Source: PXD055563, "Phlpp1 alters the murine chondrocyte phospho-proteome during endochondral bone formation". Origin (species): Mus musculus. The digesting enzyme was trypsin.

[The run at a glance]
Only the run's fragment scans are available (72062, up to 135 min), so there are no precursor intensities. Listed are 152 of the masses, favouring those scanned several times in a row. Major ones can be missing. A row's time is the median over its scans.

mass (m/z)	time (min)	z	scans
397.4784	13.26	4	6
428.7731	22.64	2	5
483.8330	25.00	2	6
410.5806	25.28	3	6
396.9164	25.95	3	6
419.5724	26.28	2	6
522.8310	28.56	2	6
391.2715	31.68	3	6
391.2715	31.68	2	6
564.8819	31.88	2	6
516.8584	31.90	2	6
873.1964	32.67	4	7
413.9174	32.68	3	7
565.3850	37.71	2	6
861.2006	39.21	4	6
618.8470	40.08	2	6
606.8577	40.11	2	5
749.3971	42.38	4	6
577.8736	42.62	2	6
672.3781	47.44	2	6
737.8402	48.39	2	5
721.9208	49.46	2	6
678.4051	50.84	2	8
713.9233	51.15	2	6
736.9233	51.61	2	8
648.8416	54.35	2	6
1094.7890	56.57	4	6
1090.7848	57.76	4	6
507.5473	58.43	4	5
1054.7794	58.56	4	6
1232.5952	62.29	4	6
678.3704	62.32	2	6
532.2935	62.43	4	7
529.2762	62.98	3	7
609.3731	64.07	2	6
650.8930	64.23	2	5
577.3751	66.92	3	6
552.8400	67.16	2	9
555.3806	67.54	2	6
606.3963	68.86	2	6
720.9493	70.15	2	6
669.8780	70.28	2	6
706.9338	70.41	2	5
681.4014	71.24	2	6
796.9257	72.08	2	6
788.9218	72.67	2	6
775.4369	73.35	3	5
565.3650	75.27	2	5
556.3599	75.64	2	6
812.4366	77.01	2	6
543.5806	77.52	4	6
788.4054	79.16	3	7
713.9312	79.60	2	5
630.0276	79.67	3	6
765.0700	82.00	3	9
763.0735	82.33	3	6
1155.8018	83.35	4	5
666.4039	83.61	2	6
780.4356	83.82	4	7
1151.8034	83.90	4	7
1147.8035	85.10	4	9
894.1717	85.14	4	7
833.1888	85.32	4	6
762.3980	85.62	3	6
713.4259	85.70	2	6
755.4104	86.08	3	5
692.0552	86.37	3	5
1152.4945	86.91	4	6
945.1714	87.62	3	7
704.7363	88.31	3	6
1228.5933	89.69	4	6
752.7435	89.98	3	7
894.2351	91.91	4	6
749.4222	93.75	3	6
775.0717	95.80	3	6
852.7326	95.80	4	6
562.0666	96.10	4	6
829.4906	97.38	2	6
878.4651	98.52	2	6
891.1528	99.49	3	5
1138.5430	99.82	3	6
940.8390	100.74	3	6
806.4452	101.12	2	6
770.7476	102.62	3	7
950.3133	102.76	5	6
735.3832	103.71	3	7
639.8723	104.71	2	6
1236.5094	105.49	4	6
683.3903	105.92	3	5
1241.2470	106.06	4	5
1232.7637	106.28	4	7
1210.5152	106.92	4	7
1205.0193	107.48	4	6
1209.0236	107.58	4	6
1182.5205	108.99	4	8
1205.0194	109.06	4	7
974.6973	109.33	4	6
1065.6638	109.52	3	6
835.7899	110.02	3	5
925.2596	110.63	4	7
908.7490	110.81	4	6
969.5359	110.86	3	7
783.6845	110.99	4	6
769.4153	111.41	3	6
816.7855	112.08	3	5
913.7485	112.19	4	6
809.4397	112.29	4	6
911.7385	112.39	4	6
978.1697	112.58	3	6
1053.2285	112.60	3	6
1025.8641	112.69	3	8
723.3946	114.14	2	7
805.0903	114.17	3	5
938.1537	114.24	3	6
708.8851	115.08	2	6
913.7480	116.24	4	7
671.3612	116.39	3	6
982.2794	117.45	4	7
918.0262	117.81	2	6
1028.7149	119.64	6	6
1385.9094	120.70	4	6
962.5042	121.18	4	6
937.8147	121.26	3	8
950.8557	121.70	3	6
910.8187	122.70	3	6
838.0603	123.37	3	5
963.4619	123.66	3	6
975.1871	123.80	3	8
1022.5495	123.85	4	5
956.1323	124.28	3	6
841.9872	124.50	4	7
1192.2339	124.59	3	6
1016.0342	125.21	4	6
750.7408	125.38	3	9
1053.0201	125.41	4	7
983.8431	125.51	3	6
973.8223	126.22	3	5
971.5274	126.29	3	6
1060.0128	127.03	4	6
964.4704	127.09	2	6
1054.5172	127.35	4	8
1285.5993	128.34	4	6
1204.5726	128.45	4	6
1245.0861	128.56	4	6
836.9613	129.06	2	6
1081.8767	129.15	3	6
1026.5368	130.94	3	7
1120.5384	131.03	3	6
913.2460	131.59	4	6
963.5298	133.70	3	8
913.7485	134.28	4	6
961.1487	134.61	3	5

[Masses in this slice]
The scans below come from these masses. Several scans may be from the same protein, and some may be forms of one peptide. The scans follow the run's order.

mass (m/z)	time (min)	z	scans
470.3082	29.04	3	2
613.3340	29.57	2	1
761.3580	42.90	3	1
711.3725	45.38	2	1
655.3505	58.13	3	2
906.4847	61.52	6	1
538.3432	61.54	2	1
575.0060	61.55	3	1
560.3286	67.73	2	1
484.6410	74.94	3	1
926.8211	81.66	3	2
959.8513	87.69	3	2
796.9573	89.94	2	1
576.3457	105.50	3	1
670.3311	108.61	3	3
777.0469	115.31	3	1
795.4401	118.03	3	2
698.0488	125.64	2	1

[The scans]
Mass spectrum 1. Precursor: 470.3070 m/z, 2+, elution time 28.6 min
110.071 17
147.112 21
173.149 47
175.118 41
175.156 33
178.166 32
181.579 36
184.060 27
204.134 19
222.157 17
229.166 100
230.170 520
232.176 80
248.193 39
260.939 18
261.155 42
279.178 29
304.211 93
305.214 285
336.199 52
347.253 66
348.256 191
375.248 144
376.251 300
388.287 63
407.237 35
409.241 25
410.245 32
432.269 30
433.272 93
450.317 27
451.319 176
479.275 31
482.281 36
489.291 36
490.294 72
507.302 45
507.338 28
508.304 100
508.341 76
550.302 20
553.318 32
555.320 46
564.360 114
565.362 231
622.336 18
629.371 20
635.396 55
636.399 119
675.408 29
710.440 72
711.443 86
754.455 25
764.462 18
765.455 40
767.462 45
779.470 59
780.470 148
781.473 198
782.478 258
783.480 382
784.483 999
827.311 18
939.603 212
Possible identities: unidentified

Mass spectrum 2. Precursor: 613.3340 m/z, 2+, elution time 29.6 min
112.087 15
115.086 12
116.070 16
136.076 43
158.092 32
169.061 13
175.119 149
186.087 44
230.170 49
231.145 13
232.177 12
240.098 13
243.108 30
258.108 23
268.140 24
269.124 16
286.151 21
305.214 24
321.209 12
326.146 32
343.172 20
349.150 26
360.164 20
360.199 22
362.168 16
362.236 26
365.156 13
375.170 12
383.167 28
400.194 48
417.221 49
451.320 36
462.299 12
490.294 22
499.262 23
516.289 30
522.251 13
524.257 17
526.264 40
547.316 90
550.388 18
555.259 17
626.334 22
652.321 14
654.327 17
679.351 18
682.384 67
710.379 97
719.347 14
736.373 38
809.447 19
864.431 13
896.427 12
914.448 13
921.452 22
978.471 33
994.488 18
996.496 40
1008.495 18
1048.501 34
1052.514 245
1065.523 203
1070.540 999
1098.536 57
Possible identities:
1. [+304.2071]-GQGYVGGQR: 99%
Marked peaks:
ion	m/z
immonium R-17	112.09
immonium Y	136.08
y1-17	158.09
y1	175.12
internal GGQ	243.11
y2-17	286.15
whole tag	305.21
y3-17	343.17
internal QGY	349.15
y3	360.20
b1	362.24
y4-17	400.19
y4	417.22
a2	462.30
b2	490.29
y5-17	499.26
y5	516.29
b3	547.32
y6	679.35
a4	682.38
b4	710.38
y7-17	719.35
y7	736.37
b5	809.45
y8	864.43

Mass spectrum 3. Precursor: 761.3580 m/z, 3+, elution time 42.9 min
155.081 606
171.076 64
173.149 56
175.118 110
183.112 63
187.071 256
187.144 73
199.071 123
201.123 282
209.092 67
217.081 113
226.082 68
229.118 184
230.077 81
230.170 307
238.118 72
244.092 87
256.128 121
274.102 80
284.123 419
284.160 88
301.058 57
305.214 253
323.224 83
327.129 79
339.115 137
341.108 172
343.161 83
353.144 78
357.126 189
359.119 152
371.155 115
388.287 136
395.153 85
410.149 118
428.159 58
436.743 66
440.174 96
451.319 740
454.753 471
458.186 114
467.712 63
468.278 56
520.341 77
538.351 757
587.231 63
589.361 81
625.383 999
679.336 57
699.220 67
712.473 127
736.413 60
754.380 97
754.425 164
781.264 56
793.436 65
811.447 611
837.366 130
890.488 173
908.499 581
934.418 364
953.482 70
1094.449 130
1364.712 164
Possible identities:
1. VENDENNETLSEPGESSK[+304.2071]: 99%
Marked peaks:
ion	m/z
internal PG	155.08
internal GE	187.07
internal SE-18	199.07
a2	201.12
internal SE	217.08
internal EN-18	226.08
b2	229.12
internal ND	230.08
internal EN	244.09
internal GES	274.10
internal EPG	284.12
whole tag	305.21
internal END-18	341.11
b3	343.16
internal END	359.12
internal SEPG	371.16
b4-18	440.17
y1	451.32
y6^2	454.75
b4	458.19
y2-18	520.34
y2	538.35
b5	587.23
y3	625.38
y4-18	736.41
y4	754.43
y5-18	793.44
y5	811.45
y6-18	890.49
y6	908.50

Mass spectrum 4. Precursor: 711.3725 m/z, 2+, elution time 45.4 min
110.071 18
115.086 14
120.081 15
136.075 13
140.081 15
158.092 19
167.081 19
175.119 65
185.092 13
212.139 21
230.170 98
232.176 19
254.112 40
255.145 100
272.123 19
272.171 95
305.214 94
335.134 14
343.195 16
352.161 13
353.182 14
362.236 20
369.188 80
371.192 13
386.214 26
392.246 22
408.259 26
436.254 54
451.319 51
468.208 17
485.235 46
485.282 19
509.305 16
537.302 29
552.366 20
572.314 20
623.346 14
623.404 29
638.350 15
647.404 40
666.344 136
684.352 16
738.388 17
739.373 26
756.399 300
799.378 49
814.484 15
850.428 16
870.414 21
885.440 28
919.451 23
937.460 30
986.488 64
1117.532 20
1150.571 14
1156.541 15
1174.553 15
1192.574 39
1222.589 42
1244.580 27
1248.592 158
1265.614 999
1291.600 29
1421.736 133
Possible identities:
1. [+304.2071]-MTEPSSVNPR: 99%
Marked peaks:
ion	m/z
y1-17	158.09
y1	175.12
internal PSS-18	254.11
y2-17	255.15
internal PSS	272.12
y2	272.17
whole tag	305.21
y3-17	369.19
internal PSSV	371.19
y3	386.21
a1	408.26
b1	436.25
y9-17^2	485.24
y4	485.28
a2	509.31
b2	537.30
y5	572.31
a3	638.35
b3	666.34
y7-18	738.39
y7-17	739.37
y7	756.40
b5	850.43
y8	885.44
b6-18	919.45
b6	937.46
y9	986.49
b8	1150.57
parent	1421.74

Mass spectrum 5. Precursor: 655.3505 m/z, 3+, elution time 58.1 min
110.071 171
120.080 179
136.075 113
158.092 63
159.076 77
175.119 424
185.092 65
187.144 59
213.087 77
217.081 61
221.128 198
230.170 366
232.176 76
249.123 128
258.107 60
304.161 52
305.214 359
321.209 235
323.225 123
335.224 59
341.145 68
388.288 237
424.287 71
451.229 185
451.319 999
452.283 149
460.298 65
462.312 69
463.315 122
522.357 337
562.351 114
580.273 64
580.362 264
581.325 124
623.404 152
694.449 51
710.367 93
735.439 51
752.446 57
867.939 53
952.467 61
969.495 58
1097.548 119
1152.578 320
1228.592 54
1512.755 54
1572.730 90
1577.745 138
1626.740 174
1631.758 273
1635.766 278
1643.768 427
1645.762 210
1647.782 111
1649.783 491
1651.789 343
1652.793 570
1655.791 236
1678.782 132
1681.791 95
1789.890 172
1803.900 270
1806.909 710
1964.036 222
Possible identities:
1. [+304.2071]-FEENQK[+304.2071]EFER: 90%
Marked peaks:
ion	m/z
immonium F	120.08
y1-17	158.09
y1	175.12
y2	304.16
whole tag	305.21
a1	424.29
y3	451.23
b1	452.28
y4	580.27
b2	581.33
b3	710.37
b5	952.47
y9	1512.76
parent	1964.04

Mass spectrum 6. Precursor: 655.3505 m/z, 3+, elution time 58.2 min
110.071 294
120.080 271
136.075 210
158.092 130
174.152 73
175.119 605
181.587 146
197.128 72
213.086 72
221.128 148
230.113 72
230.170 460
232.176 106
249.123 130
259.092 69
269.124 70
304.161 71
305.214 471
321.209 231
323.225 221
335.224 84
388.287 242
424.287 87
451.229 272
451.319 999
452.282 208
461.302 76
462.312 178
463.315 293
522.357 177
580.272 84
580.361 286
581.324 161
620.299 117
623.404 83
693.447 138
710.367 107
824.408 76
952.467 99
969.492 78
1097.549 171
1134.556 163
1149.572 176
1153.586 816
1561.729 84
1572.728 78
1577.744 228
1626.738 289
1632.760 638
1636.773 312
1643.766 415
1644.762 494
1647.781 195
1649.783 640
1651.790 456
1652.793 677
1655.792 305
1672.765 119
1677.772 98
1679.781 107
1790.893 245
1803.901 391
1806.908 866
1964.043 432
The same precursor as scan 5 and at about the same time. Recurring here: that scan's b1, b2, b3, b5, y1, y2, y3 and y4.
Possible identities:
1. [+304.2071]-FEENQK[+304.2071]EFER: 90%
Marked peaks:
ion	m/z
immonium F	120.08
y1-17	158.09
y1	175.12
y2	304.16
whole tag	305.21
a1	424.29
y3	451.23
b1	452.28
y4	580.27
b2	581.32
b3	710.37
b4	824.41
b5	952.47
parent	1964.04

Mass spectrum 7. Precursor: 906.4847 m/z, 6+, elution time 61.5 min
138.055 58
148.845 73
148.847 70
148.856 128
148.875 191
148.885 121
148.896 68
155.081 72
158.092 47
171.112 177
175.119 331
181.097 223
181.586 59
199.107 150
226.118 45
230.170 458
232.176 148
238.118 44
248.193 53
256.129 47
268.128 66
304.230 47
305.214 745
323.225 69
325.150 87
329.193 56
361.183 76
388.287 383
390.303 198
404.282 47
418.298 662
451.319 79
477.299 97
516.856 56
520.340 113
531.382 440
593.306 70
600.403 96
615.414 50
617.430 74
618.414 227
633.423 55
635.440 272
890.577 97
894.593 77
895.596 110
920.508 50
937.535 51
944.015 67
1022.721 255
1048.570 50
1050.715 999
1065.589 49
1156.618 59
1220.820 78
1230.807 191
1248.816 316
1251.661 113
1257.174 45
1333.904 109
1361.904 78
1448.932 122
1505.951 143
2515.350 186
Possible identities: unassigned

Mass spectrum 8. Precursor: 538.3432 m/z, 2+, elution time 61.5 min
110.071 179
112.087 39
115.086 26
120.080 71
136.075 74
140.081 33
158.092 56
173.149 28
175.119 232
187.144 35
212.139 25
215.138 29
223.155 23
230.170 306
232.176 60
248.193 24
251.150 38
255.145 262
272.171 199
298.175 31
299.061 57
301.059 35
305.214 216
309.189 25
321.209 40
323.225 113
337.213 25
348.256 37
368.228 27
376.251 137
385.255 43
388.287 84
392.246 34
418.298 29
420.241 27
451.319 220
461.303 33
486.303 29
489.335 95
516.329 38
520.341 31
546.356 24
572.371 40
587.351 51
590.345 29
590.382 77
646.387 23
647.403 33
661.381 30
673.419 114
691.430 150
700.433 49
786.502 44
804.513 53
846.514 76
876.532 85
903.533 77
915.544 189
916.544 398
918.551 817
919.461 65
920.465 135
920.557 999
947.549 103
Possible identities:
1. [+304.2071]-AITTLPR: 99%
Marked peaks:
ion	m/z
immonium R-17	112.09
y1-17	158.09
y1	175.12
y2-17	255.15
y2	272.17
whole tag	305.21
a1	348.26
y3-17	368.23
b1	376.25
y3	385.26
y4	486.30
b2	489.34
b3-18	572.37
y5	587.35
b3	590.38
b4-18	673.42
b4	691.43
y6	700.43
b5-18	786.50
b5	804.51

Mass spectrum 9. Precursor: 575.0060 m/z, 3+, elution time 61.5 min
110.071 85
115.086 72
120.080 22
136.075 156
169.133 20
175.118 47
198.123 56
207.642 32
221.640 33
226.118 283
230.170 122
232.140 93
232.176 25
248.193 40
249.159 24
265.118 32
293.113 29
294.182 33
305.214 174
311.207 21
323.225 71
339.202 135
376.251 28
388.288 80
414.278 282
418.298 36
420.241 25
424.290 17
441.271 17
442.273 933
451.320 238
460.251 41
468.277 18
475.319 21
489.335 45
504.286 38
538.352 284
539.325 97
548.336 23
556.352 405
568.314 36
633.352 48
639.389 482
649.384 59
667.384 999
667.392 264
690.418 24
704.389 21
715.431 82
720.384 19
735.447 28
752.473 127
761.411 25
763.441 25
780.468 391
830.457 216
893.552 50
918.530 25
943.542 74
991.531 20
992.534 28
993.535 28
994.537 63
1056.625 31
Possible identities:
1. [+304.2071]-HPQLLYESK[+304.2071]: 99%
Marked peaks:
ion	m/z
immonium H	110.07
immonium Y	136.08
internal PQ-28	198.12
b1^2	221.64
internal PQ	226.12
internal YE-28	265.12
internal YE	293.11
whole tag	305.21
internal PQL	339.20
a1	414.28
b1	442.27
y1	451.32
y2	538.35
b2	539.33
a3	639.39
y3-18	649.38
b3	667.38
y3	667.39
a4	752.47
b4-17	763.44
b4	780.47
y4	830.46
b5	893.55
y5	943.54
b6	1056.63

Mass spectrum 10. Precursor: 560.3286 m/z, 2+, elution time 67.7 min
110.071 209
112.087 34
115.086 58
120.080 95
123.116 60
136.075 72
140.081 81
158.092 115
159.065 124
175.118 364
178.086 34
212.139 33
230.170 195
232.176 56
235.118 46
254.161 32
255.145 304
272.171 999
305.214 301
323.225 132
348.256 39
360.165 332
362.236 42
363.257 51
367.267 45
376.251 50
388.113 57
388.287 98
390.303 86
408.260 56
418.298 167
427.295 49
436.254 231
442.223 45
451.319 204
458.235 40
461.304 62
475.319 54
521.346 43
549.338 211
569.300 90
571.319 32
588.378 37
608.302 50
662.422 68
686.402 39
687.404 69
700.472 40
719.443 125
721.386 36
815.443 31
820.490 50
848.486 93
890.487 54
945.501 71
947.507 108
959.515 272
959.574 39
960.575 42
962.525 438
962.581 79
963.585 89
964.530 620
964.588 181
Possible identities:
1. [+304.2071]-MLIGEPR: 99%
Marked peaks:
ion	m/z
immonium R-17	112.09
y1-17	158.09
y1	175.12
y2-18	254.16
y2-17	255.15
y2	272.17
whole tag	305.21
a1	408.26
b1	436.25
y4	458.24
a2	521.35
b2	549.34
y5	571.32
b3	662.42
b4	719.44
a5	820.49
b5	848.49

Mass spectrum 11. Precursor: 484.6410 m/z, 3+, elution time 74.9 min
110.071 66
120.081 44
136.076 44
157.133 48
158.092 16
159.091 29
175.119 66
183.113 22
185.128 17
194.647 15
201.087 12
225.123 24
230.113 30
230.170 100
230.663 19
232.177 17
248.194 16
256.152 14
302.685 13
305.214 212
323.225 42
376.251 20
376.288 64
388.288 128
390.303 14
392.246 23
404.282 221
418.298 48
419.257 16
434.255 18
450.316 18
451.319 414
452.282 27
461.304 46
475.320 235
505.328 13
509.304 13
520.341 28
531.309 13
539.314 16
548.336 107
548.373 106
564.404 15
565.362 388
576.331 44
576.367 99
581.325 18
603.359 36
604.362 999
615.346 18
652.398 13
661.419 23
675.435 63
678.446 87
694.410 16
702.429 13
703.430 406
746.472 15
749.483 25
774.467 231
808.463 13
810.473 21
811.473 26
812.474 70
Possible identities:
1. [+304.2071]-VAEVALNK[+304.2071]: 99%
Marked peaks:
ion	m/z
internal AL-28	157.13
internal AL	185.13
internal AE	201.09
whole tag	305.21
a1	376.29
b1	404.28
y1	451.32
b2	475.32
y2-17	548.34
y2	565.36
a3	576.37
b3	604.36
y3-17	661.42
a4	675.44
y3	678.45
b4	703.43
a5	746.47
y4	749.48
b5	774.47

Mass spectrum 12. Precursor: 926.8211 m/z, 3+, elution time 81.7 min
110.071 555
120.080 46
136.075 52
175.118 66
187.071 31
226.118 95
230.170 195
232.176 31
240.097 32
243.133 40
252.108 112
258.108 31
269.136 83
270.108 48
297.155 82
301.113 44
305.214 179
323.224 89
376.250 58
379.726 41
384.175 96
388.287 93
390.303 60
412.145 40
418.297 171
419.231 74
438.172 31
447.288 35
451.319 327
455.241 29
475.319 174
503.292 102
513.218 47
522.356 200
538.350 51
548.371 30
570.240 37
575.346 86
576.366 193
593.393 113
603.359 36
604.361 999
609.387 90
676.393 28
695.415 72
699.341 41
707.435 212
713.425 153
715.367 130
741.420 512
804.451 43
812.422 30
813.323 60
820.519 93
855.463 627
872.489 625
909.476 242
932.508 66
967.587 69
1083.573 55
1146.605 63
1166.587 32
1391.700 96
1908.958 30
Possible identities:
1. [+304.2071]-AAQTQQVDLQPQAWPPPDTQVR: 90%
Marked peaks:
ion	m/z
y1	175.12
whole tag	305.21
b1	376.25
b2	447.29
y8^2	455.24
y4	503.29
b3	575.35
b4	676.39
y6	715.37
b5	804.45
y7	812.42
y8	909.48
b6	932.51
b8	1146.61
y10	1166.59
y12	1391.70

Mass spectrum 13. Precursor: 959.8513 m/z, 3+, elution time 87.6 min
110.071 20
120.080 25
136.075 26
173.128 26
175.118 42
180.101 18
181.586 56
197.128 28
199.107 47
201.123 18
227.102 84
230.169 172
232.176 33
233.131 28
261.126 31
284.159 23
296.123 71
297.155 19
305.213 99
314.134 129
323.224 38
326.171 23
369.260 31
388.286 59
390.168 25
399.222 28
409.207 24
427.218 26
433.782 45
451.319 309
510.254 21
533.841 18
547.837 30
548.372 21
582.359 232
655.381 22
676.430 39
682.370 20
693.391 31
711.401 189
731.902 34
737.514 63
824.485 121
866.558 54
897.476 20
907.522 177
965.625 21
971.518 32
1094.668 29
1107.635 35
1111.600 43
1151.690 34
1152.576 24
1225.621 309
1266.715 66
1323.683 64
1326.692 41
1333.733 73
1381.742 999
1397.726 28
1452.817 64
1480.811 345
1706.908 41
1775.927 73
Possible identities:
1. [+304.2071]-K[+304.2071]EVEGDDVPESIM[+15.9949]LEMK[+304.2071]: 99%
Marked peaks:
ion	m/z
internal SI-28	173.13
internal VP	197.13
internal PE-28	199.11
internal SI	201.12
internal PE	227.10
internal IM[+15.9949]-28	233.13
internal IM[+15.9949]	261.13
internal PES-18	296.12
whole tag	305.21
internal PES	314.13
internal VPE	326.17
b1^2	369.26
internal M[+15.9949]LE	390.17
internal PESI	427.22
b2^2	433.78
y1	451.32
b4^2	547.84
y2	582.36
b7-18^2	682.37
y3-18	693.39
y3	711.40
b8-18^2	731.90
b1	737.51
y4	824.49
b2	866.56
b11^2	897.48
y5-64	907.52
b3	965.63
y5	971.52
b4	1094.67
y7-64	1107.64
b5	1151.69
b6	1266.72
y9-64	1333.73
b7	1381.74
y9	1397.73
a8	1452.82
b8	1480.81
b10	1706.91
b11-18	1775.93

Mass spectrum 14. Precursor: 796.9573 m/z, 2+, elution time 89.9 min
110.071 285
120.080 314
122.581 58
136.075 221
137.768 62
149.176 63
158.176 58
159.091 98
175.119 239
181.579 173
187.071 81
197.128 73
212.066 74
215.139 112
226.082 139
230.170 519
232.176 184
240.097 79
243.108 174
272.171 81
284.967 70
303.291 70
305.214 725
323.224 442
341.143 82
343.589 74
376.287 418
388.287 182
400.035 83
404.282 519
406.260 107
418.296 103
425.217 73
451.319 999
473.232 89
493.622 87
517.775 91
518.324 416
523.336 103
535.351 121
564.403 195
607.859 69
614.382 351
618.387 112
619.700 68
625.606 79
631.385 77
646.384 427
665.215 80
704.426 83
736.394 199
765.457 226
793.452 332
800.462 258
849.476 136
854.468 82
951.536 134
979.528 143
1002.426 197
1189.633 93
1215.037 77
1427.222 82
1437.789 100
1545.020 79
Possible identities:
1. [+304.2071]-VNQFWYK[+304.2071]: 99%
Marked peaks:
ion	m/z
immonium F	120.08
immonium Y	136.08
immonium W	159.09
internal NQ	243.11
whole tag	305.21
a1	376.29
b1	404.28
y1	451.32
b2	518.32
y2	614.38
a3	618.39
b3	646.38
a4	765.46
b4	793.45
y3	800.46
a5	951.54
b5	979.53
y6	1189.63

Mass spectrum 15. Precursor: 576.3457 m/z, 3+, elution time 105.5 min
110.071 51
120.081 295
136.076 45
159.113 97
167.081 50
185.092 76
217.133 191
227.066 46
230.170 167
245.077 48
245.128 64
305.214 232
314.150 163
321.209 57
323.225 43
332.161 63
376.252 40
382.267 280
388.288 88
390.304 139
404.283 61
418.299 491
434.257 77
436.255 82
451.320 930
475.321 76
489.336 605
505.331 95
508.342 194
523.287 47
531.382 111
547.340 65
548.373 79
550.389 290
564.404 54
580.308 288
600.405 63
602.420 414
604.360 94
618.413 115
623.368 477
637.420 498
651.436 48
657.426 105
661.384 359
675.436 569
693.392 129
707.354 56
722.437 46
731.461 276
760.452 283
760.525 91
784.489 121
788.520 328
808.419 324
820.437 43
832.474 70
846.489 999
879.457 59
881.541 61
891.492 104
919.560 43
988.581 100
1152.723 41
Possible identities:
1. [+304.2071]-IAIEDPFSVK[+304.2071]: 99%
Marked peaks:
ion	m/z
immonium F	120.08
internal PF-28	217.13
internal ED-18	227.07
internal ED	245.08
internal PF	245.13
whole tag	305.21
internal PFS-18	314.15
internal PFS	332.16
a1	390.30
b1	418.30
y1	451.32
b2	489.34
y2	550.39
b3	602.42
y3	637.42
b4	731.46
y4	784.49
b5	846.49
y5	881.54

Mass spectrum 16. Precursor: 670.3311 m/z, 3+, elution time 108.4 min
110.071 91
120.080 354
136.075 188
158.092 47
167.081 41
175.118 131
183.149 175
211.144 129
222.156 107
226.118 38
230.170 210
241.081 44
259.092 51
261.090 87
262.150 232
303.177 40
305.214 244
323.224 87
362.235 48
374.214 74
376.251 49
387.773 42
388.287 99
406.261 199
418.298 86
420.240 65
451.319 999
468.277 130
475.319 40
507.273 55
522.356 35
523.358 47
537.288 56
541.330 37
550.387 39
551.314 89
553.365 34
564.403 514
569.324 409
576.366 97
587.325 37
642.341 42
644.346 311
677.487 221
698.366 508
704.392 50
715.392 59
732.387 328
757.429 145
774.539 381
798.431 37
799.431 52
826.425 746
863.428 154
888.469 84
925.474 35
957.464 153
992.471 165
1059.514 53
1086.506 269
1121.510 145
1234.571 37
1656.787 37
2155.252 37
Possible identities:
1. [+304.2071]-YTYMEEMLGNVAGAR: 99%
Marked peaks:
ion	m/z
immonium Y	136.08
y1-17	158.09
y1	175.12
y3	303.18
whole tag	305.21
y4	374.21
b1	468.28
a2	541.33
b2-18	551.31
b2	569.32
y6	587.33
y7	644.35
a3	704.39
b3	732.39
y8	757.43
b4	863.43
y9	888.47
b5	992.47
b6	1121.51
Likely co-fragmented peptide: [+304.2071]-TYEQMEFPLLK[+304.2071] (3+), giving y1 451.32, y2 564.40, y3 677.49, b3 698.37, y4 774.54, b4 826.43, b5 957.46, b6 1086.51

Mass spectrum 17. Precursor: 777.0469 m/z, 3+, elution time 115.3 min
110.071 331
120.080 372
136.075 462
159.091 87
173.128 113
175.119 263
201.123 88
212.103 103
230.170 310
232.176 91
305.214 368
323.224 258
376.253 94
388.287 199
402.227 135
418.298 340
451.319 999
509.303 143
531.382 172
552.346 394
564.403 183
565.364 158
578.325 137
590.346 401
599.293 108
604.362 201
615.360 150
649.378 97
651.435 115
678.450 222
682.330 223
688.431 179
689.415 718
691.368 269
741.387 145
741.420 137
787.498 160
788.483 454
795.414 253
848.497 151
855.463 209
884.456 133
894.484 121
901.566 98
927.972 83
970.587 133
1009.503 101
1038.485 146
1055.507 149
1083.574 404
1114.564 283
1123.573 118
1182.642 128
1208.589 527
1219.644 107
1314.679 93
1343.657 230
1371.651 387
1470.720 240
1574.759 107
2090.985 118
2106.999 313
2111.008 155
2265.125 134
Possible identities:
1. [+304.2071]-RDDMESLGYVLM[+15.9949]YFNR: 90%
Marked peaks:
ion	m/z
immonium F	120.08
immonium Y	136.08
y1	175.12
whole tag	305.21
y4	599.29
y5-64	682.33
b3	691.37
y6-64	795.41
y7-64	894.48
b6	1038.49
y9-64	1114.56
b8	1208.59
y11-64	1314.68
a9	1343.66
b9	1371.65
b10	1470.72
y13-64	1574.76

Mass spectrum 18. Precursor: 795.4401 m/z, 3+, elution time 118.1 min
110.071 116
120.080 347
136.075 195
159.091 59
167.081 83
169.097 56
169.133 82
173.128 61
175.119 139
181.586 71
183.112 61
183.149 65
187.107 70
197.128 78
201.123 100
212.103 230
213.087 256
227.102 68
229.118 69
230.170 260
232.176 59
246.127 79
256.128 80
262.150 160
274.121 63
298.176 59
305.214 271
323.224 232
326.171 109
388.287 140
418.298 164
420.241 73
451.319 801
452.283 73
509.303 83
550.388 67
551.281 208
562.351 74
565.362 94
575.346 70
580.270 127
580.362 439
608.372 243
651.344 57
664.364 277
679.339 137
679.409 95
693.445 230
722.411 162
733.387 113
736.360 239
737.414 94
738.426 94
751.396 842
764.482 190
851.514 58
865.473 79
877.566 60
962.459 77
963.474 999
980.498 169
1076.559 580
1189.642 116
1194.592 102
Possible identities:
1. [+304.2071]-MDLSPDLISAC[+57.0215]LALEK[+304.2071]: 99%
Marked peaks:
ion	m/z
internal LS-28	173.13
internal LS-18	183.11
internal LS	201.12
internal PD	213.09
internal DL	229.12
internal C[+57.0215]L-28	246.13
internal C[+57.0215]L	274.12
internal LSP	298.18
whole tag	305.21
internal PDL	326.17
y1	451.32
b2	551.28
y2-18	562.35
y2	580.36
b3	664.36
y3	693.45
b4-18	733.39
b4	751.40
y4	764.48
y5	877.57
b6	963.47
b7	1076.56
b8	1189.64

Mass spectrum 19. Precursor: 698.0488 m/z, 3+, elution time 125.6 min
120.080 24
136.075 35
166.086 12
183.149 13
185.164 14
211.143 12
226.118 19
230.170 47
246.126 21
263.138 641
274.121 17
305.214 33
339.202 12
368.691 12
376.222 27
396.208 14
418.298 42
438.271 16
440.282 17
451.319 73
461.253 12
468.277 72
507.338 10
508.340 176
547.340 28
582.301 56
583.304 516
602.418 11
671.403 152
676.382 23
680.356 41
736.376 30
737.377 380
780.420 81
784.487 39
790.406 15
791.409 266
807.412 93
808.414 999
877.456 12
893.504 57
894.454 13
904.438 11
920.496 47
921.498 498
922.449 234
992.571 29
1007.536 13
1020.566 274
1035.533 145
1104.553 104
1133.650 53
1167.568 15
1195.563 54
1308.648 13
Possible identities:
1. [+304.2071]-LEEDMLC[+57.0215]LLYGK[+304.2071]: 99%
Marked peaks:
ion	m/z
immonium Y	136.08
whole tag	305.21
b1	418.30
y1	451.32
y2	508.34
b2	547.34
y3	671.40
b3	676.38
y4	784.49
b4	791.41
a5	894.45
b5-18	904.44
b5	922.45
a6	1007.54
b6	1035.53
a7	1167.57
b7	1195.56
b8	1308.65

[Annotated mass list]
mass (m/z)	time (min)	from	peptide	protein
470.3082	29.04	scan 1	not assigned	-
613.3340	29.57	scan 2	[+304.2071]-GQGYVGGQR	Hnrnpul2
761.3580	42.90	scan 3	VENDENNETLSEPGESSK[+304.2071]	Sfr1
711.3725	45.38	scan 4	[+304.2071]-MTEPSSVNPR	Kank2
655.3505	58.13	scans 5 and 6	[+304.2071]-FEENQK[+304.2071]EFER	Crnkl1
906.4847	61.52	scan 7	not assigned	-
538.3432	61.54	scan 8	[+304.2071]-AITTLPR	Crnkl1
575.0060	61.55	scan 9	[+304.2071]-HPQLLYESK[+304.2071]	Csnk1a1
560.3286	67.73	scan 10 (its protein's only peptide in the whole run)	[+304.2071]-MLIGEPR	Cstf2t (rests on one peptide)
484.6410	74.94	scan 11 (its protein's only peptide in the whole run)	[+304.2071]-VAEVALNK[+304.2071]	Sat2 (rests on one peptide)
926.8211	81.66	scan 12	[+304.2071]-AAQTQQVDLQPQAWPPPDTQVR	Kank2
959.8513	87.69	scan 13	[+304.2071]-K[+304.2071]EVEGDDVPESIM[+15.9949]LEMK[+304.2071]	Hnrnpul2
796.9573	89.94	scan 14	[+304.2071]-VNQFWYK[+304.2071]	Crnkl1
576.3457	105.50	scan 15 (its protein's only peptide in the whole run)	[+304.2071]-IAIEDPFSVK[+304.2071]	Tut4 (rests on one peptide)
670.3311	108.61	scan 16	[+304.2071]-YTYMEEMLGNVAGAR	Crnkl1
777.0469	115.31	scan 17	[+304.2071]-RDDMESLGYVLM[+15.9949]YFNR	Csnk1a1
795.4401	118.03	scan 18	[+304.2071]-MDLSPDLISAC[+57.0215]LALEK[+304.2071]	Kank2
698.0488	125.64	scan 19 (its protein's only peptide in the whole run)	[+304.2071]-LEEDMLC[+57.0215]LLYGK[+304.2071]	Itprip (rests on one peptide)

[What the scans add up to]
- Scans 2 and 13: 2 peptides of Heterogeneous nuclear ribonucleoprotein U-like protein 2 (Hnrnpul2, Q00PI9). These scans cover residues 575-591 and 655-663 of its 745 residues.
- Scans 4, 12 and 18: 3 peptides of KN motif and ankyrin repeat domain-containing protein 2 (Kank2, Q8BX02). These scans cover residues 307-328, 420-429 and 580-595 of its 843 residues.
- Scans 5, 6, 8, 14 and 16: 4 peptides of Crooked neck-like protein 1 (Crnkl1, P63154). These scans cover residues 141-169 and 261-270 of its 690 residues.
- Scans 9 and 17: 2 peptides of Casein kinase I isoform alpha (Csnk1a1, Q8BK63). These scans cover residues 54-62 and 201-216 of its 337 residues.